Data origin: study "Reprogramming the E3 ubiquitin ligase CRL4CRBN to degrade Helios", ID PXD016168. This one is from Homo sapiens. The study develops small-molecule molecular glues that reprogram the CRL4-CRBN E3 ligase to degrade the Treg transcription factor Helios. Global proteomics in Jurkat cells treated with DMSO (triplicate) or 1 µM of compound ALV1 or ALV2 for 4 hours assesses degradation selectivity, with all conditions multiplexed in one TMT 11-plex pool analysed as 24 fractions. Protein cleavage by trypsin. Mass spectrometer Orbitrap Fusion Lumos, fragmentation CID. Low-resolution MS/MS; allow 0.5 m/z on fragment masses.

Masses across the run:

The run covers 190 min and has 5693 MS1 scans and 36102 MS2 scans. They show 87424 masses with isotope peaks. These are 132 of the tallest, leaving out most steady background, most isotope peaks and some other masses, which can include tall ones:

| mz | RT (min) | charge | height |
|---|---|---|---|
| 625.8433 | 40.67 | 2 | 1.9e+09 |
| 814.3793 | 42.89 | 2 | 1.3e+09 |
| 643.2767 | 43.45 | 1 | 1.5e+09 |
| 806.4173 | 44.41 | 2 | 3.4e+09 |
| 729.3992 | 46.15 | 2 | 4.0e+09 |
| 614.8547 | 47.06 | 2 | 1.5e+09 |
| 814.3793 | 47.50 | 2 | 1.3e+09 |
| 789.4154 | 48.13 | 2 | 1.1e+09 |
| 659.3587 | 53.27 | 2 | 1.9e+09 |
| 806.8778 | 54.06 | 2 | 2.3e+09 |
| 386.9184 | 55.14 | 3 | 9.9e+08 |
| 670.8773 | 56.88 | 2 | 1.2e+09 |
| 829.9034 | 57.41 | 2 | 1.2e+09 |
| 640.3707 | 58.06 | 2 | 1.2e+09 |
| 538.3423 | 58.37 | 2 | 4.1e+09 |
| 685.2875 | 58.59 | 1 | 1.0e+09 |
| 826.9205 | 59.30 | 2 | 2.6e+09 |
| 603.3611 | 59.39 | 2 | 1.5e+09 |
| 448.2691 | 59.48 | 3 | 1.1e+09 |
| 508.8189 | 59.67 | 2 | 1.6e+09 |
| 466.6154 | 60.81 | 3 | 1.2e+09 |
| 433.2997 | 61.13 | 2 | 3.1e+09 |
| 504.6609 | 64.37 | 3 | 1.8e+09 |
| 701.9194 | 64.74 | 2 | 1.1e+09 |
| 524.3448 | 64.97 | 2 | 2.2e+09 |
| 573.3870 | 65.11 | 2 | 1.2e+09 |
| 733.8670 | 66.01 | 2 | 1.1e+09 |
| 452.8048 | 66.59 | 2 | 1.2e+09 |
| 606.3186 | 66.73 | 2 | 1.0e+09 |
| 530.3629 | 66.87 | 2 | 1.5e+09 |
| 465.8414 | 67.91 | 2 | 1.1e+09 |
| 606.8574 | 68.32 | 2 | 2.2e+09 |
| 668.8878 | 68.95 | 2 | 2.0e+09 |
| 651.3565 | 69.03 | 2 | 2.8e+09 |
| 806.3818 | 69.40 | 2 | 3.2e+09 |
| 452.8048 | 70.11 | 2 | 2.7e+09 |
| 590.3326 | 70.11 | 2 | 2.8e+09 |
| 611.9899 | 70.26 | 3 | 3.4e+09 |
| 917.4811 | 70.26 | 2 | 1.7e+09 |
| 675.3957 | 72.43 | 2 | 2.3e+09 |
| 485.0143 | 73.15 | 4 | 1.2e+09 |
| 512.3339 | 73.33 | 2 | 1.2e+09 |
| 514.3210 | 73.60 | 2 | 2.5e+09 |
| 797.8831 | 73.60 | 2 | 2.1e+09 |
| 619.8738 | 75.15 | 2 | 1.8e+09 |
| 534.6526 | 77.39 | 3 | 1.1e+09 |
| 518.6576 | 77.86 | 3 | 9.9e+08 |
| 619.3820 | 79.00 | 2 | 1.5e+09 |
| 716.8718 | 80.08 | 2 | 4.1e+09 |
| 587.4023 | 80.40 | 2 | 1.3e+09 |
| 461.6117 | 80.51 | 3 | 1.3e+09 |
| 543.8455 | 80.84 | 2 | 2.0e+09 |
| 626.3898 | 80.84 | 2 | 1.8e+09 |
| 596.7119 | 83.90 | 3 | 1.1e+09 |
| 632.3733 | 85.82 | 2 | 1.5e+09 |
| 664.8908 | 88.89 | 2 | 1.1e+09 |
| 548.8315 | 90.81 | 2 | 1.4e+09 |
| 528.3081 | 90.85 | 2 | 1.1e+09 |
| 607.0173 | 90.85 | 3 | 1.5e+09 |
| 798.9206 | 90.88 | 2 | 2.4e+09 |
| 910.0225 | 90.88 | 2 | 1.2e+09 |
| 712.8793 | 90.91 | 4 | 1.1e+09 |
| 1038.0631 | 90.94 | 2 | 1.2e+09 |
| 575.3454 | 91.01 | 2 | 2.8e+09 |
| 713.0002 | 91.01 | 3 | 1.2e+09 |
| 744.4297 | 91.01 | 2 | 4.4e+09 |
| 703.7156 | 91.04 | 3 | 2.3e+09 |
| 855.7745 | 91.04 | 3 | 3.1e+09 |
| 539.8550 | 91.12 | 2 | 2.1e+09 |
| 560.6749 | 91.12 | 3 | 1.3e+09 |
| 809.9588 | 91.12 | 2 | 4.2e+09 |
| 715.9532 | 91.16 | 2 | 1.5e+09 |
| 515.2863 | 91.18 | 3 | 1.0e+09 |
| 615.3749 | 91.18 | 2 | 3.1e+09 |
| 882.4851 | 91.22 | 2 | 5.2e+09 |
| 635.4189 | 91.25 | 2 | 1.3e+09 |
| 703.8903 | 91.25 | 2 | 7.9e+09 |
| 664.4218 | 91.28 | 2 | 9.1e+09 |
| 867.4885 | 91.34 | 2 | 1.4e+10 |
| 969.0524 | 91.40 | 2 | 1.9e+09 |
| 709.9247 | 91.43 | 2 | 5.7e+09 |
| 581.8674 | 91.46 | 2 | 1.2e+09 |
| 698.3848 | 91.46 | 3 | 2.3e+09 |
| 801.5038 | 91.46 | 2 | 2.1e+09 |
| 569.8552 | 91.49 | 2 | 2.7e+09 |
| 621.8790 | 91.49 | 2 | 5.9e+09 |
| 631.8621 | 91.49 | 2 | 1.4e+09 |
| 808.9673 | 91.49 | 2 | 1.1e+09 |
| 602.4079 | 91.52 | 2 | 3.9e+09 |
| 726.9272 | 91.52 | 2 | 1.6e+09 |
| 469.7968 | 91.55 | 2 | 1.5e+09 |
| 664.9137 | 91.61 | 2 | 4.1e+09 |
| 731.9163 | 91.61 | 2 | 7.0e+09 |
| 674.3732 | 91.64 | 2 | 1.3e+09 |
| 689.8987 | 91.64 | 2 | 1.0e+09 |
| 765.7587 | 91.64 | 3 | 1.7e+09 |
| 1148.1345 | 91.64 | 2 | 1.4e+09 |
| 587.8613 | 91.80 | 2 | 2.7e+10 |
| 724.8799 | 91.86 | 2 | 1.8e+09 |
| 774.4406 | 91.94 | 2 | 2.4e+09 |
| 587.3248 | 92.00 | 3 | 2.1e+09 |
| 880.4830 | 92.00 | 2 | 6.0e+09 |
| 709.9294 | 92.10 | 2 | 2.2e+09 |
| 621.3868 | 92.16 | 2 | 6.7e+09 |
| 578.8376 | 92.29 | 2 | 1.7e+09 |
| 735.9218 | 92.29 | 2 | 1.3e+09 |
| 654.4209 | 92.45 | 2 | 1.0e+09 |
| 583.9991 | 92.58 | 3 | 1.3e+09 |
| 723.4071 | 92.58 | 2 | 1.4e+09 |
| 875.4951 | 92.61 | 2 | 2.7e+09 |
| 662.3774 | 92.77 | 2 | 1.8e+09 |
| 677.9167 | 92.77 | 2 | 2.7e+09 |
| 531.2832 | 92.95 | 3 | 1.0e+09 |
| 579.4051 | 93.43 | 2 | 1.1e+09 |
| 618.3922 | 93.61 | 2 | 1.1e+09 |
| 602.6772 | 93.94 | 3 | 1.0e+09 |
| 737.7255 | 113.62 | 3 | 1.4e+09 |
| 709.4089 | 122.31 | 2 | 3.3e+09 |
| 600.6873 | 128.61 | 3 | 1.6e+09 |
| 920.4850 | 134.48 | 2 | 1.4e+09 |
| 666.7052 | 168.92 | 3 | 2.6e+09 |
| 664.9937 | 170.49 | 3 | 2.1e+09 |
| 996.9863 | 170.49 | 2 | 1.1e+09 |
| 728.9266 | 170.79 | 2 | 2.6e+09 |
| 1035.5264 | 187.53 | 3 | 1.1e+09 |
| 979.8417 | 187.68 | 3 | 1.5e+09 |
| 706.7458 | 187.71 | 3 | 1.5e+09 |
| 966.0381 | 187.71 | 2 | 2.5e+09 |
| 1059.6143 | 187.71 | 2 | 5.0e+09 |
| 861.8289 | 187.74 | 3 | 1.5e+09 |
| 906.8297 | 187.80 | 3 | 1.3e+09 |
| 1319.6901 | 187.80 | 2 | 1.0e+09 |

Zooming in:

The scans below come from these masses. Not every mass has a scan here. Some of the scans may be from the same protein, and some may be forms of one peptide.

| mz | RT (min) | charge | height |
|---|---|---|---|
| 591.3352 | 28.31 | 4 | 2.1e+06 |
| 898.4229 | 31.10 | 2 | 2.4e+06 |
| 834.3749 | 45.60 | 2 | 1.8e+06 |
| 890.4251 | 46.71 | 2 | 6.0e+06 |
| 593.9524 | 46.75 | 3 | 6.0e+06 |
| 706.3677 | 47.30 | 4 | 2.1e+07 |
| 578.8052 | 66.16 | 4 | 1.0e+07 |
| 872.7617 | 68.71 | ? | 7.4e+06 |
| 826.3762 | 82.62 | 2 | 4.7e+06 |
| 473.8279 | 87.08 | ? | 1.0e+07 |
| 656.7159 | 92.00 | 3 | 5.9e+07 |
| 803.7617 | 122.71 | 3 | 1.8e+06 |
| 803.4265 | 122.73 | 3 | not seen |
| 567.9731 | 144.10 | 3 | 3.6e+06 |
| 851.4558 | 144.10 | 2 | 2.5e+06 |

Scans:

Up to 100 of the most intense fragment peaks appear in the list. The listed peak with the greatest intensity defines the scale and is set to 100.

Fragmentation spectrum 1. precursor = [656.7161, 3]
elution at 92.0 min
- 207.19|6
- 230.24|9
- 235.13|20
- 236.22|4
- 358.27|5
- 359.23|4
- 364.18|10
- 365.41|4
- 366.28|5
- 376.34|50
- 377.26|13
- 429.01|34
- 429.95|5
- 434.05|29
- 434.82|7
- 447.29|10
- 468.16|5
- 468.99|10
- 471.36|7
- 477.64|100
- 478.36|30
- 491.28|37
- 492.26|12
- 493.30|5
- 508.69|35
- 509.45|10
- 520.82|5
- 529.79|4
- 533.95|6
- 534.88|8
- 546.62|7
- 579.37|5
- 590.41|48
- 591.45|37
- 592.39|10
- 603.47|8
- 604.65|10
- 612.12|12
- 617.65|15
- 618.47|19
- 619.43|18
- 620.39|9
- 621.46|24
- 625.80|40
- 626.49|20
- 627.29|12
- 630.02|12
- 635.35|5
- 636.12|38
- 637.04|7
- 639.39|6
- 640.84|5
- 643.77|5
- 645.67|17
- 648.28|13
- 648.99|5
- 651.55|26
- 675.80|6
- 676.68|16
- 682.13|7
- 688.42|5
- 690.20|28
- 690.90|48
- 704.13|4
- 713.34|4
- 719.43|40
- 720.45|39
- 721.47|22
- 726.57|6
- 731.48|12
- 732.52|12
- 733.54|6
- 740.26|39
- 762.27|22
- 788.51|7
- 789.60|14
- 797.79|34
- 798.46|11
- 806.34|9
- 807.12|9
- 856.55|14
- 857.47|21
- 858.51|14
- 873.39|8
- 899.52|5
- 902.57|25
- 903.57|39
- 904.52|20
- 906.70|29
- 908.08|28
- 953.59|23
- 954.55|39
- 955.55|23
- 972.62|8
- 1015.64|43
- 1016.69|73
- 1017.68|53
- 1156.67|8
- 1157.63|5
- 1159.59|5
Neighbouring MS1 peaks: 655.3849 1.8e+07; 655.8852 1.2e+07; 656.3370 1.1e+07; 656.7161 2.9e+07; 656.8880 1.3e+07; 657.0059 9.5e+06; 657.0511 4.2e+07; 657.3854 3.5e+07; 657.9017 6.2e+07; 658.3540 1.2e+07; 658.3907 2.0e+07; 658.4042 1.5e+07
Proposed peptide: [TMT6plex]-QLFIGNLPHEVDK[TMT6plex]
Estimated probability: 0.99
Other possibilities: none found
Protein: Ras GTPase-activating protein-binding protein 1 (G3BP1, Q13283)
Matched peaks: 477.64: y6++ | 376.34: y1 | 590.41: y3 | 1015.64: b7 | 719.43: y4 | 625.80: b9++ | 491.28: y2 | 508.69: b7++ | 429.01: y5++ | 690.20: b10++ | 902.57: b6 | 953.59: y6 | 618.47: b3 | 856.55: y5 | 377.26: y1 isotope | 731.48: b4 | 492.26: y2 isotope | 788.51: b5 | 471.36: b2 | 533.95: y7++

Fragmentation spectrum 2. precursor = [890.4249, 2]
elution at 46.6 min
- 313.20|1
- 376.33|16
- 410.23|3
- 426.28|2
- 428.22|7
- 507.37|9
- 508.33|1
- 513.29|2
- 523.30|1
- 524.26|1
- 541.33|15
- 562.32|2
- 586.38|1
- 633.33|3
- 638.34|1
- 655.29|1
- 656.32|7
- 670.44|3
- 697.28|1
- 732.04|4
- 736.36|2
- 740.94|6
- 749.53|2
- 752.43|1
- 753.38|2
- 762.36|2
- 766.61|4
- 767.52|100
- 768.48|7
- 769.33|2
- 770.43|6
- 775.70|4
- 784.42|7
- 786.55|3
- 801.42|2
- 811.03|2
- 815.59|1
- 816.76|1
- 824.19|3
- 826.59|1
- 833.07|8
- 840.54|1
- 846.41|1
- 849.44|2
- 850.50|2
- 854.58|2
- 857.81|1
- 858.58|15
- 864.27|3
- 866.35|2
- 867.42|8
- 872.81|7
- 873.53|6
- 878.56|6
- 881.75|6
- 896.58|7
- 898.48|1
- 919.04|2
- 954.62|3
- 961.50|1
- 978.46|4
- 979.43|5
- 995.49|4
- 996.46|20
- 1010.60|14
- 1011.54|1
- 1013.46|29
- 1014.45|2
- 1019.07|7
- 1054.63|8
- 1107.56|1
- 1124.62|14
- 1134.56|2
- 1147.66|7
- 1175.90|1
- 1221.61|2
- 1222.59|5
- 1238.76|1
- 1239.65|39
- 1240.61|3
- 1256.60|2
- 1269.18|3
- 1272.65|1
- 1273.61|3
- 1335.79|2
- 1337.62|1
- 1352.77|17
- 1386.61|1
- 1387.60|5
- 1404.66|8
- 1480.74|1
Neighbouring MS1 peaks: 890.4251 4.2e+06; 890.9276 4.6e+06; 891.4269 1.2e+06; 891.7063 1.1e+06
Proposed peptide: DPSQIDNNEPYMK[TMT6plex]
Estimated probability: 0.99
Other possibilities: none found
Protein: Eukaryotic translation initiation factor 3 subunit I (EIF3I, Q13347)
Matched peaks: 767.52: y4 | 1239.65: y8 | 1013.46: b9 | 996.46: b9-NH3 | 1352.77: y9 | 376.33: y1 | 541.33: b5 | 1124.62: y7 | 1010.60: y6 | 507.37: y2 | 1404.66: b12 | 833.07: y12++ | 867.42: b8-NH3 | 428.22: b4 | 656.32: b6 | 768.48: y4 isotope | 784.42: y11++ | 896.58: y5 | 878.56: y5-H2O | 740.94: y10++ | 770.43: b7 | 1222.59: y8-NH3 | 1387.60: b12-NH3 | 995.49: b9-H2O | 410.23: b4-H2O | 1240.61: y8 isotope | 670.44: y3 | 1273.61: b11 | 753.38: b7-NH3 | 866.35: b8-H2O | 1256.60: b11-NH3 | 1014.45: b9 isotope | 508.33: y2 isotope | 1011.54: y6 isotope

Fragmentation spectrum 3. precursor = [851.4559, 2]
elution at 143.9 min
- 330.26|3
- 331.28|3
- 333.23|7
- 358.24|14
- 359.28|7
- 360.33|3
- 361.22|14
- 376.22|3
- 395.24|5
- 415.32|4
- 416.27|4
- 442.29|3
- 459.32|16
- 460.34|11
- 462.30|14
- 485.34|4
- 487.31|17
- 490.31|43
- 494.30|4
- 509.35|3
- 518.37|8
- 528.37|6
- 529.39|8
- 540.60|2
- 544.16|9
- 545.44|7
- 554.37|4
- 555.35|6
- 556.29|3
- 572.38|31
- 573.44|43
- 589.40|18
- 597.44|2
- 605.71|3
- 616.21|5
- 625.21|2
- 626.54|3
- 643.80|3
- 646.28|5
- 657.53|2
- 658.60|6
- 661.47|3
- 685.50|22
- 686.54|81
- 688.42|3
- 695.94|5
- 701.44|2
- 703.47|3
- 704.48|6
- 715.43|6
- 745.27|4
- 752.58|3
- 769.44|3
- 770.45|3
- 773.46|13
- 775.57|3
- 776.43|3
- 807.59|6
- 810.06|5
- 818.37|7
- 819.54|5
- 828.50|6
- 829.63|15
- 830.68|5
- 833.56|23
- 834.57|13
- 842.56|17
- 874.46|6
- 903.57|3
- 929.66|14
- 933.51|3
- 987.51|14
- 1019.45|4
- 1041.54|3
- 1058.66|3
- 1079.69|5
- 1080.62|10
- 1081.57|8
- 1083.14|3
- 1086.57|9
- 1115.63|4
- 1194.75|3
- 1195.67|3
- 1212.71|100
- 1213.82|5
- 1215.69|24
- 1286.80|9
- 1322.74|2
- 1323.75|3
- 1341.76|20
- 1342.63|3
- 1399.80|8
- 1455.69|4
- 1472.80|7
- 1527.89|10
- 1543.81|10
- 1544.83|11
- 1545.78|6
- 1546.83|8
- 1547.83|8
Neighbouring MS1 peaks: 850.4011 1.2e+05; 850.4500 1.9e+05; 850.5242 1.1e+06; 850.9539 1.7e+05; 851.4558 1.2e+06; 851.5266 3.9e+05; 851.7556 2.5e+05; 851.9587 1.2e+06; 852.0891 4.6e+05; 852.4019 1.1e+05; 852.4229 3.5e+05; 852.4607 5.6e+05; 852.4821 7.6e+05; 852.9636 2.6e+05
Proposed peptide: [TMT6plex]-MEPGETIVEALQR
Estimated probability: 0.99
Other possibilities: none found
Protein: 8-oxo-dGDP phosphatase NUDT18 (NUDT18, Q6ZVK8)
Matched peaks: 1212.71: y11 | 490.31: b2 | 1215.69: b9 | 1341.76: y12 | 842.56: parent-H2O++ | 487.31: y4 | 929.66: y8 | 361.22: b1 | 462.30: a2 | 358.24: y6++ | 987.51: b7 | 773.46: b5 | 1527.89: b12 | 1086.57: b8 | 1286.80: b10 | 1399.80: b11 | 333.23: a1 | 715.43: y6 | 828.50: y7 | 874.46: b6 | 1213.82: y11 isotope | 416.27: y3 | 1115.63: y10 | 1342.63: y12 isotope | 1323.75: y12-H2O | 1195.67: y11-NH3 | 1194.75: y11-H2O

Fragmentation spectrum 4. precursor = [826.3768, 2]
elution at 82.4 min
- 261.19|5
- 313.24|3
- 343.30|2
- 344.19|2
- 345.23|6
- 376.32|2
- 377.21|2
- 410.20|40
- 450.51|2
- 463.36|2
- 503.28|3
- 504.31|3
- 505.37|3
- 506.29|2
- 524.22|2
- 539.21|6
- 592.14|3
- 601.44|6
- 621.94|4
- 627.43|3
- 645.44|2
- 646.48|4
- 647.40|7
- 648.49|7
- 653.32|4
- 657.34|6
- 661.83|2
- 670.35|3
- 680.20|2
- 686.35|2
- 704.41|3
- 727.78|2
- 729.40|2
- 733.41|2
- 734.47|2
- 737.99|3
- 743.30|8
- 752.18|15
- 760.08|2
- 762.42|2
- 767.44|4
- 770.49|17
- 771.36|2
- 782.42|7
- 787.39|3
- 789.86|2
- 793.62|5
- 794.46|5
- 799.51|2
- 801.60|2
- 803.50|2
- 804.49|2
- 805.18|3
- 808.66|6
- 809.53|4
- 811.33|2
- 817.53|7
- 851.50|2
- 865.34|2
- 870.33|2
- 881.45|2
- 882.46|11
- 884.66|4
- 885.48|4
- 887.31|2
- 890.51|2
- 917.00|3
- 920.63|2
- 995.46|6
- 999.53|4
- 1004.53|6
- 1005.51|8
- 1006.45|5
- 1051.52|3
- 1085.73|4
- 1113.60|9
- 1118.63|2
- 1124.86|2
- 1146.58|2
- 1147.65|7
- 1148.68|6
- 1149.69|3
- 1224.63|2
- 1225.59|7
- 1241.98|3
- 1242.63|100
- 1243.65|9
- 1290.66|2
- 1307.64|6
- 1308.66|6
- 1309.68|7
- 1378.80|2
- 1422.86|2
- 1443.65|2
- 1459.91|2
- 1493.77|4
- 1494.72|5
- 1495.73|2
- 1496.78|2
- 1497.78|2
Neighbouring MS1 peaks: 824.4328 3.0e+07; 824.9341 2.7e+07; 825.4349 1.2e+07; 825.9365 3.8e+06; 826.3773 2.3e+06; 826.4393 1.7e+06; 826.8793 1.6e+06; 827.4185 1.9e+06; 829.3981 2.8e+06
Proposed peptide: [TMT6plex]-DPSQIDNNEPYM
Estimated probability: 0.99
Other possibilities: none found
Protein: Eukaryotic translation initiation factor 3 subunit I (EIF3I, Q13347)
Matched peaks: 1242.63: b9 | 410.20: y3 | 770.49: b5 | 882.46: y7 | 1113.60: b8 | 1243.65: b9 isotope | 1225.59: b9-NH3 | 1307.64: y11 | 657.34: b4 | 995.46: y8 | 539.21: y4 | 345.23: b1 | 1308.66: y11 isotope | 999.53: b7 | 653.32: y5 | 767.44: y6 | 313.24: y2 | 1224.63: b9-H2O | 771.36: b5 isotope

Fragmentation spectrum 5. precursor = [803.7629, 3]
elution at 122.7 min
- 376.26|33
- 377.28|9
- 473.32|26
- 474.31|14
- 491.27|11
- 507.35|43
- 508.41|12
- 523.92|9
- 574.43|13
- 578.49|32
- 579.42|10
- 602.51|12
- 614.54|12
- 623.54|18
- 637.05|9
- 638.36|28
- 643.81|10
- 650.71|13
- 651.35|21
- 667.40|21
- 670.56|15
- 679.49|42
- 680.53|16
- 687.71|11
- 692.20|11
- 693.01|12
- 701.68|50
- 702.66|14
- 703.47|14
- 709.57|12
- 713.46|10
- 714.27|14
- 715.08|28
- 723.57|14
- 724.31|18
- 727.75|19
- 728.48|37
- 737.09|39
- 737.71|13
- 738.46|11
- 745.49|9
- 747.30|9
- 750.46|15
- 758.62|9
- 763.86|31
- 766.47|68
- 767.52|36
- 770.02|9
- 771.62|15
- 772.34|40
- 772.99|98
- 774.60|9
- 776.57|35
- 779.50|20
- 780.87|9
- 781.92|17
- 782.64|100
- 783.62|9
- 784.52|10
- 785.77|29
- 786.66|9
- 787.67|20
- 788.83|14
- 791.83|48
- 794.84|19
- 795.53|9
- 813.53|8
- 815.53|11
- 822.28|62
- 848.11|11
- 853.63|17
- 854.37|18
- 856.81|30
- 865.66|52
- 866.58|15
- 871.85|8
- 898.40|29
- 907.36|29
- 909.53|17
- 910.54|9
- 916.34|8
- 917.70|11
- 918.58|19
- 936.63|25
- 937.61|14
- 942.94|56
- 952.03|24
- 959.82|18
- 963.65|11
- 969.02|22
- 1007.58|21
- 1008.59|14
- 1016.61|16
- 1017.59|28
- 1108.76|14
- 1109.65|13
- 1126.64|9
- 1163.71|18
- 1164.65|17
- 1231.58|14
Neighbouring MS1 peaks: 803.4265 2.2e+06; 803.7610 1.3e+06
Proposed peptide: [TMT6plex]-WLTQEEFHTAAVSTAMK[TMT6plex] at M+1
Estimated probability: 0.99
Other possibilities: none found
Protein: Adenine DNA glycosylase (MUTYH, Q9UIF7)
Matched peaks: 766.47: y5 | 822.28: b12++ | 865.66: y6 or b13++ | 701.68: b9++ | 507.35: y2 | 679.49: y4 | 772.34: b11++ | 737.09: b10++ | 767.52: y5 isotope | 376.26: y1 | 578.49: y3 | 936.63: y7 | 1007.58: y8 | 1163.71: b7 | 623.54: y10++ | 1164.65: b7 isotope | 680.53: y4 isotope | 1016.61: b6 | 1008.59: y8 isotope | 1108.76: y9 | 937.61: y7 isotope | 602.51: a3 | 508.41: y2 isotope | 579.42: y3 isotope | 377.28: y1 isotope | 758.62: b4 | 916.34: b14++

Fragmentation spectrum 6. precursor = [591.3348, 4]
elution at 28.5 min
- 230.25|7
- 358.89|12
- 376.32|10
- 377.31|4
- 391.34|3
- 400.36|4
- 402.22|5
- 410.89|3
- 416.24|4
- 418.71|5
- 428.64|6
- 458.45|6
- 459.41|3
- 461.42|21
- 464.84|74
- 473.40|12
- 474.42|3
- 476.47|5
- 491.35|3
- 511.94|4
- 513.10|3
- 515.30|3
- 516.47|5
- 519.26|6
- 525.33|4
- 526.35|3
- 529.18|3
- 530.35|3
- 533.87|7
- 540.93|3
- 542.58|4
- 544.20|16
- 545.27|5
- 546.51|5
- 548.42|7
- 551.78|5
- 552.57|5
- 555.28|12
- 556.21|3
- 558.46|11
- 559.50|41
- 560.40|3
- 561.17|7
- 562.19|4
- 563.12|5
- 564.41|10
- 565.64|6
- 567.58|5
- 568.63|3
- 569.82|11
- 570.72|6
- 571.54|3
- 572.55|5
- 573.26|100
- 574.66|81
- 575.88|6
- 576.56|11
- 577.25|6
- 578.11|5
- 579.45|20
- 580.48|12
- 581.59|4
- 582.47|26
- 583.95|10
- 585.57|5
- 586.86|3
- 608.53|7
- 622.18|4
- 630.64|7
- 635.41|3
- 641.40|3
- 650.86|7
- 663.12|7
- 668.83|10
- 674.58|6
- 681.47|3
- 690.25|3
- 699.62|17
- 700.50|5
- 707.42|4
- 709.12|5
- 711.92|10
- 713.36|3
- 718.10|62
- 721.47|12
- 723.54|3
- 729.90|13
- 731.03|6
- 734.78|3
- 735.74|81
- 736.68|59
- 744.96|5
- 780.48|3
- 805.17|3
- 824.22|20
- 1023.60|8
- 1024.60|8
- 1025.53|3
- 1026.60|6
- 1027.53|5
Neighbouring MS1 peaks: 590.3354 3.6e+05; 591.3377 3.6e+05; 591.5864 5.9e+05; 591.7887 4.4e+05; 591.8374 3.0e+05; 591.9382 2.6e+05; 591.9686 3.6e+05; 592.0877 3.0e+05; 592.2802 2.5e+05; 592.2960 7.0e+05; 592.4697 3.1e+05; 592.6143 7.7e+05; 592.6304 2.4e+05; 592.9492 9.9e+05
Proposed peptide: [TMT6plex]-ENSRPDSSLPETSK[TMT6plex]K[TMT6plex]
Estimated probability: 0.99
Other possibilities: none found
Protein: DNA repair protein XRCC4 (XRCC4, Q13426)
Matched peaks: 574.66: y6++ | 464.84: b6++ | 718.10: y9++ | 461.42: y4++ | 824.22: y11++ | 358.89: b4++ | 721.47: b11++ | 473.40: b2 | 376.32: y1 | 668.83: y14+++ | 474.42: b2 isotope

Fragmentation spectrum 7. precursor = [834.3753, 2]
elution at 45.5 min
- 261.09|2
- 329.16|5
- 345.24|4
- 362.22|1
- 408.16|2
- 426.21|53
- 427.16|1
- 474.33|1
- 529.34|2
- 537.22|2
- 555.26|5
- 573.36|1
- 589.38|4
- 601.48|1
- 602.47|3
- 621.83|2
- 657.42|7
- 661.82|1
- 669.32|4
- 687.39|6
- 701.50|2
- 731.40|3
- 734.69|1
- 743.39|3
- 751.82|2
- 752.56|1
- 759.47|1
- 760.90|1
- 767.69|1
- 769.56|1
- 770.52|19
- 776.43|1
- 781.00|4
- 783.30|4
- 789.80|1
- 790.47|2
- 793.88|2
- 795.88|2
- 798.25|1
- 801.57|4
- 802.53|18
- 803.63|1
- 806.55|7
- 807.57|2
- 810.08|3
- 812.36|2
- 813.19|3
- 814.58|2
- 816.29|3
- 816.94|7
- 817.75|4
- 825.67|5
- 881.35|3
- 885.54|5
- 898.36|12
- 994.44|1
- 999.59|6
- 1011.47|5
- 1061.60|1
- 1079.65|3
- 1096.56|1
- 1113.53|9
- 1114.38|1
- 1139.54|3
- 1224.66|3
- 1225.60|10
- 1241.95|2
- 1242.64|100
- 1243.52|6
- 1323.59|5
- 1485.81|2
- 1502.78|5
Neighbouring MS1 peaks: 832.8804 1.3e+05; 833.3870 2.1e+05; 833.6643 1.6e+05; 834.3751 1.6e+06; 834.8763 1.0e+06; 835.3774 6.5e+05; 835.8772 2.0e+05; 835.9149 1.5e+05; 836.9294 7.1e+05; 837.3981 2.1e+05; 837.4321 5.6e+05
Against scan 4, this peptide measures about 16.00 Da heavier. Shared peaks include that scan's b1, b4, b5, b7, b8 and b9. Moved by the same mass: scan 4's y2 to 329.16, y3 to 426.21, y4 to 555.26, y5 to 669.32, y6 to 783.30.
Proposed peptide: [TMT6plex]-DPSQIDNNEPYM[Oxidation]
Estimated probability: 0.99
Other possibilities: none found
Protein: Eukaryotic translation initiation factor 3 subunit I (EIF3I, Q13347)
Matched peaks: 1242.64: b9 | 426.21: y3 | 770.52: b5 | 898.36: y7 | 1225.60: b9-NH3 | 1113.53: b8 | 657.42: b4 | 999.59: b7 | 1243.52: b9 isotope | 1502.78: b11 | 885.54: b6 | 1323.59: y11 | 555.26: y4 | 329.16: y2 | 1011.47: y8 | 345.24: b1 | 669.32: y5 | 783.30: y6 | 881.35: y7-NH3 | 1224.66: b9-H2O | 1139.54: y9 | 408.16: y3-H2O | 529.34: b3 | 427.16: y3 isotope | 1114.38: b8 isotope

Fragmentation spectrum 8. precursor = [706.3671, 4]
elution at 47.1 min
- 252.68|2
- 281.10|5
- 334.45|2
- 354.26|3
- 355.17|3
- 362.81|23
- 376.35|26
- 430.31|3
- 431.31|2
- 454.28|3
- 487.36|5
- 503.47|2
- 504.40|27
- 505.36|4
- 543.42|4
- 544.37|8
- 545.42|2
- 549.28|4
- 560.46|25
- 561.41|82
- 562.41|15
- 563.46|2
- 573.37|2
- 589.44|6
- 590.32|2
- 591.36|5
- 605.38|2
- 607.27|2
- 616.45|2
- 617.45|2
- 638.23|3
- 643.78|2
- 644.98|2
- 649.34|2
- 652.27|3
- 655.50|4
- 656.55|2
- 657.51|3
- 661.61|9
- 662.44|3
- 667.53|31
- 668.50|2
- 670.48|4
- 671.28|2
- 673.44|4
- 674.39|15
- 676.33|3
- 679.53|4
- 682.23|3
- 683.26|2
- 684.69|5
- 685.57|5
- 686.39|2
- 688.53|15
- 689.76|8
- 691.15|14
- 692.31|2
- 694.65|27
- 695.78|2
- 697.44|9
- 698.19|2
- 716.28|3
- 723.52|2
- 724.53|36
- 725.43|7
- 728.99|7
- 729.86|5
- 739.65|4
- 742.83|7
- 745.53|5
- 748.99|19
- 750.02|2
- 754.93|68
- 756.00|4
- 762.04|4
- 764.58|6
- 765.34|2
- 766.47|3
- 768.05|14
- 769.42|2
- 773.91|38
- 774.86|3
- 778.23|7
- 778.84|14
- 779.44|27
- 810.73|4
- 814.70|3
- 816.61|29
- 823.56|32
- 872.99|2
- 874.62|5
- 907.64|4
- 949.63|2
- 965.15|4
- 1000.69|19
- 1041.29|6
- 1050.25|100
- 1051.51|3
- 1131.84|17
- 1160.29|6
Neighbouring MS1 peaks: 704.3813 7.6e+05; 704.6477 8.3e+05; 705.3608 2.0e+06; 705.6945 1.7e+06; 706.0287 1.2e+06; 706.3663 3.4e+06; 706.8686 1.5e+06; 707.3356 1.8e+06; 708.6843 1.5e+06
Proposed peptide: NSSYVHGGLDSNGK[TMT6plex]PADAVYGQK[TMT6plex]
Estimated probability: 0.99
Other possibilities: none found
Protein: Ras GTPase-activating protein-binding protein 1 (G3BP1, Q13283)
Matched peaks: 1050.25: b19++ | 561.41: y3 | 754.93: b20+++ | 773.91: b21+++ | 724.53: y4 | 823.56: y5 | 667.53: b18+++ | 816.61: b22+++ | 504.40: y2 | 376.35: y1 | 362.81: y4++ | 1000.69: b18++ | 1131.84: b20++ | 562.41: y3 isotope | 674.39: y15+++ | 768.05: y10++ or b21-H2O+++ | 544.37: y3-NH3 | 725.43: y4 isotope | 487.36: y2-NH3 | 545.42: y3-NH3 isotope

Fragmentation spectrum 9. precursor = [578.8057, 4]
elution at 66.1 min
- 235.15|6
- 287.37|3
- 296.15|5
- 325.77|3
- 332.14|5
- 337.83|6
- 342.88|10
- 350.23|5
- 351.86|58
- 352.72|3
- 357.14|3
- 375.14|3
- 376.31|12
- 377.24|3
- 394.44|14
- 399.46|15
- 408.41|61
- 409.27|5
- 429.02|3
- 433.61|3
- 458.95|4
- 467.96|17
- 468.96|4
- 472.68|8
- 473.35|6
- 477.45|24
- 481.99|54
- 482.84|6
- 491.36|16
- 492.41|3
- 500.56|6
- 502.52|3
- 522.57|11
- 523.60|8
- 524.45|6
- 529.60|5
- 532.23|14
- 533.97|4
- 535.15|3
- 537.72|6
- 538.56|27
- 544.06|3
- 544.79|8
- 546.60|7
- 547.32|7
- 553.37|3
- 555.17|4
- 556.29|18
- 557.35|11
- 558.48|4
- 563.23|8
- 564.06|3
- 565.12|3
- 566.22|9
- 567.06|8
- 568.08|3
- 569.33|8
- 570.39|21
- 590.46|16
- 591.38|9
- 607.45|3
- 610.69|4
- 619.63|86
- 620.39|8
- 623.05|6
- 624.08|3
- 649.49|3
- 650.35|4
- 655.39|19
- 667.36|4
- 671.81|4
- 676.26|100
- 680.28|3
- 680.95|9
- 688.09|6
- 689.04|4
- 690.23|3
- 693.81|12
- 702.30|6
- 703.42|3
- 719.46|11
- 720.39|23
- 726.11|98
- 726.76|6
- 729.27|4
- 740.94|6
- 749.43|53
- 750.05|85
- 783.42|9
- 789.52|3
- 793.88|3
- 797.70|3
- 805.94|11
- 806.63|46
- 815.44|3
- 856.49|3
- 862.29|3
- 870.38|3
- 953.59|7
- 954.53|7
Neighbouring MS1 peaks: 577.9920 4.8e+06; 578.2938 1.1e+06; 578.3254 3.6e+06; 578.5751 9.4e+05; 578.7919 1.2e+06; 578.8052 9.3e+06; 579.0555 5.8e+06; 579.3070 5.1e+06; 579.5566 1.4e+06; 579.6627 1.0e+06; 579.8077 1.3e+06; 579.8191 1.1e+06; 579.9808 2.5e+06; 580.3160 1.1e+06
Relative to scan 1, this peptide measures about 344.07 Da heavier. Recurring here: that scan's y1, y2, y3, y4, y5, y6 and y6++. Moved by the same mass: that scan's b2 to 815.44 (b7 here).
Proposed peptide: HPDSHQLFIGNLPHEVDK[TMT6plex]
Estimated probability: 0.99
Other possibilities: none found
Protein: Ras GTPase-activating protein-binding protein 1 (G3BP1, Q13283)
Matched peaks: 676.26: y10++ | 726.11: y17+++ | 619.63: y9++ | 408.41: b7++ | 351.86: b6++ | 481.99: b8++ | 749.43: y11++ | 538.56: b9++ | 477.45: y6++ | 655.39: y15+++ | 556.29: b5-H2O | 491.36: y2 | 590.46: y3 | 376.31: y1 | 719.46: y4 | 805.94: y12++ | 953.59: y6 | 235.15: b2 | 702.30: b6 | 350.23: b3 | 492.41: y2 isotope | 856.49: y5 | 377.24: y1 isotope | 815.44: b7 | 703.42: b6 isotope

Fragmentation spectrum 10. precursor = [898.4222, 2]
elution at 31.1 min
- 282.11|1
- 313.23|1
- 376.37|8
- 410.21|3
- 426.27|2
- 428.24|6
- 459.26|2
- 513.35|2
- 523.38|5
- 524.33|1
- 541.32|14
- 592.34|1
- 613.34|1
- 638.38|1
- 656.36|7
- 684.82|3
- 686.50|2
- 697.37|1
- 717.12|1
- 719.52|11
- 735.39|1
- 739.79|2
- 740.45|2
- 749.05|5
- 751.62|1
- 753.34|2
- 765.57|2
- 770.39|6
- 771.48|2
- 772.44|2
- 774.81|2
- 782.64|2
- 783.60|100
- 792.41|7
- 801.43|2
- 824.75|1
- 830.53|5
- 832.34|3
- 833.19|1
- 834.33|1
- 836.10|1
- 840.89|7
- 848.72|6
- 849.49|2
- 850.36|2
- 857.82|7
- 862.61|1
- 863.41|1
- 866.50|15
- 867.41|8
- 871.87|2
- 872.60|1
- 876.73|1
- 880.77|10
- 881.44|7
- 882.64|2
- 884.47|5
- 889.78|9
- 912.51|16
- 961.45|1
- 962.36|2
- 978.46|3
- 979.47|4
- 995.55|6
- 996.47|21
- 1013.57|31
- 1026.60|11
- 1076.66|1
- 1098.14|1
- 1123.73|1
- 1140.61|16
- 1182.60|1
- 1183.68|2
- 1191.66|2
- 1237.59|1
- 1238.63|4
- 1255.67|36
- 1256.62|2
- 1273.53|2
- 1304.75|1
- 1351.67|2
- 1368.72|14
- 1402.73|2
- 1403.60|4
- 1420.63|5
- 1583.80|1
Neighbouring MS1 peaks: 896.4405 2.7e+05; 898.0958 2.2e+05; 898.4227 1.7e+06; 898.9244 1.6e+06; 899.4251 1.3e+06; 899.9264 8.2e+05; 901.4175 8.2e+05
Compared with scan 2, the neutral mass is about 15.99 Da heavier. The peaks in common include that scan's b4, b5, b6, b7, b9 and y1. Moved by the same mass: scan 2's b12 to 1420.63, y3 to 686.50, y4 to 783.60, y5 to 912.51, y6 to 1026.60.
Proposed peptide: DPSQIDNNEPYM[Oxidation]K[TMT6plex]
Estimated probability: 0.99
Other possibilities: none found
Protein: Eukaryotic translation initiation factor 3 subunit I (EIF3I, Q13347)
Matched peaks: 783.60: y4 | 1255.67: y8 | 1013.57: b9 | 996.47: b9-NH3 | 912.51: y5 | 1140.61: y7 | 866.50: b8-H2O | 1368.72: y9 | 541.32: b5 | 1026.60: y6 | 889.78: parent-H2O++ | 376.37: y1 | 840.89: y12++ | 656.36: b6 | 792.41: y11++ | 995.55: b9-H2O | 428.24: b4 | 770.39: b7 | 1420.63: b12 | 749.05: y10++ | 884.47: b8 | 1238.63: y8-NH3 | 1403.60: b12-NH3 | 410.21: b4-H2O | 684.82: y9++ | 771.48: b7 isotope | 686.50: y3

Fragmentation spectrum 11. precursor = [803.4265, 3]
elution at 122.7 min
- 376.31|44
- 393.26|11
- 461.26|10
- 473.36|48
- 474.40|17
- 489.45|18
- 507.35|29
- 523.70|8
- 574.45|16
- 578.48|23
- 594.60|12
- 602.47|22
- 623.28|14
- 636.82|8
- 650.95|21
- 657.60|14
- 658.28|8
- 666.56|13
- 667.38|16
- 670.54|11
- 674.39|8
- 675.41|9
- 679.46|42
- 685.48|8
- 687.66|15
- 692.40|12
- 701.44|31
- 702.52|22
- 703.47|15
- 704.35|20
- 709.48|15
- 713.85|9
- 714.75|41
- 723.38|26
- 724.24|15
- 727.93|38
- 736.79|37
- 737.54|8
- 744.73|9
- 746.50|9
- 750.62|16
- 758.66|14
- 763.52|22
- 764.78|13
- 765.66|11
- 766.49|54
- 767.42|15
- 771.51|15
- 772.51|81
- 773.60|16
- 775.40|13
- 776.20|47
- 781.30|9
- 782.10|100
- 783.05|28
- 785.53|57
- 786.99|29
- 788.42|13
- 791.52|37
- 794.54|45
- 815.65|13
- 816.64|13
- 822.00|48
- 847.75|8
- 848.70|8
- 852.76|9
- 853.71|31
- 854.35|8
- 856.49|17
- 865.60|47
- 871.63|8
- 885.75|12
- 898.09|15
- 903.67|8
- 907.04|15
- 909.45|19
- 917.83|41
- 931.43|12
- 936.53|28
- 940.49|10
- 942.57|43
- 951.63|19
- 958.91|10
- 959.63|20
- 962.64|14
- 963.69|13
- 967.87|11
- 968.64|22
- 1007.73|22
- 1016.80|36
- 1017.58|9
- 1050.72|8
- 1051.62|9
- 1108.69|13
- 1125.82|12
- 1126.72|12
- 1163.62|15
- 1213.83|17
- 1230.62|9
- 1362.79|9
Proposed peptide: [TMT6plex]-WLTQEEFHTAAVSTAMK[TMT6plex]
Estimated probability: 0.99
Other possibilities: none found
Protein: Adenine DNA glycosylase (MUTYH, Q9UIF7)
Matched peaks: 772.51: b11++ | 766.49: y5 | 822.00: b12++ | 865.60: y6 | 376.31: y1 | 942.57: b15-H2O++ | 679.46: y4 | 727.93: b10-H2O++ | 736.79: b10++ | 701.44: b9++ | 507.35: y2 | 936.53: y7 | 578.48: y3 | 602.47: a3 | 650.95: b8++ | 951.63: b15++ | 767.42: y5 isotope | 1163.62: b7 | 1108.69: y9 | 940.49: y15++

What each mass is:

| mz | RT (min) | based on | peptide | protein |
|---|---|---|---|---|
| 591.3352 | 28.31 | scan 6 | [TMT6plex]-ENSRPDSSLPETSK[TMT6plex]K[TMT6plex] | XRCC4 |
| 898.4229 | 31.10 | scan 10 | DPSQIDNNEPYM[Oxidation]K[TMT6plex] | EIF3I |
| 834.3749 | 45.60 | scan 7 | [TMT6plex]-DPSQIDNNEPYM[Oxidation] | EIF3I |
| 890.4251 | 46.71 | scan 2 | DPSQIDNNEPYMK[TMT6plex] | EIF3I |
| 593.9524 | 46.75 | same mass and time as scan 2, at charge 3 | DPSQIDNNEPYMK[TMT6plex] | EIF3I |
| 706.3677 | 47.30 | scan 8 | NSSYVHGGLDSNGK[TMT6plex]PADAVYGQK[TMT6plex] | G3BP1 |
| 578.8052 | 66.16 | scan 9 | HPDSHQLFIGNLPHEVDK[TMT6plex] | G3BP1 |
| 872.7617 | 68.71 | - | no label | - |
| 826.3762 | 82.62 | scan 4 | [TMT6plex]-DPSQIDNNEPYM | EIF3I |
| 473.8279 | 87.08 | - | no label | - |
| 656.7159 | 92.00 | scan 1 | [TMT6plex]-QLFIGNLPHEVDK[TMT6plex] | G3BP1 |
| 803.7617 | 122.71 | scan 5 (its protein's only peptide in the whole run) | [TMT6plex]-WLTQEEFHTAAVSTAMK[TMT6plex] at M+1 | MUTYH (rests on one peptide) |
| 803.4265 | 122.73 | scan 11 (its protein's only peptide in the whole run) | [TMT6plex]-WLTQEEFHTAAVSTAMK[TMT6plex] | MUTYH (rests on one peptide) |
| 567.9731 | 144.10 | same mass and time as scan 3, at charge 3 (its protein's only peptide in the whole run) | [TMT6plex]-MEPGETIVEALQR | NUDT18 (rests on one peptide) |
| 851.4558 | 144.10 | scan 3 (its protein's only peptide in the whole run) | [TMT6plex]-MEPGETIVEALQR | NUDT18 (rests on one peptide) |

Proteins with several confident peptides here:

- Scans 1, 8 and 9: 3 peptides of Ras GTPase-activating protein-binding protein 1 (G3BP1, Q13283). These scans cover residues 37-59 and 336-353 of its 466 residues.
- Scans 2, 4, 7 and 10: 2 peptides of Eukaryotic translation initiation factor 3 subunit I (EIF3I, Q13347). These scans cover residues 129-141 of its 325 residues.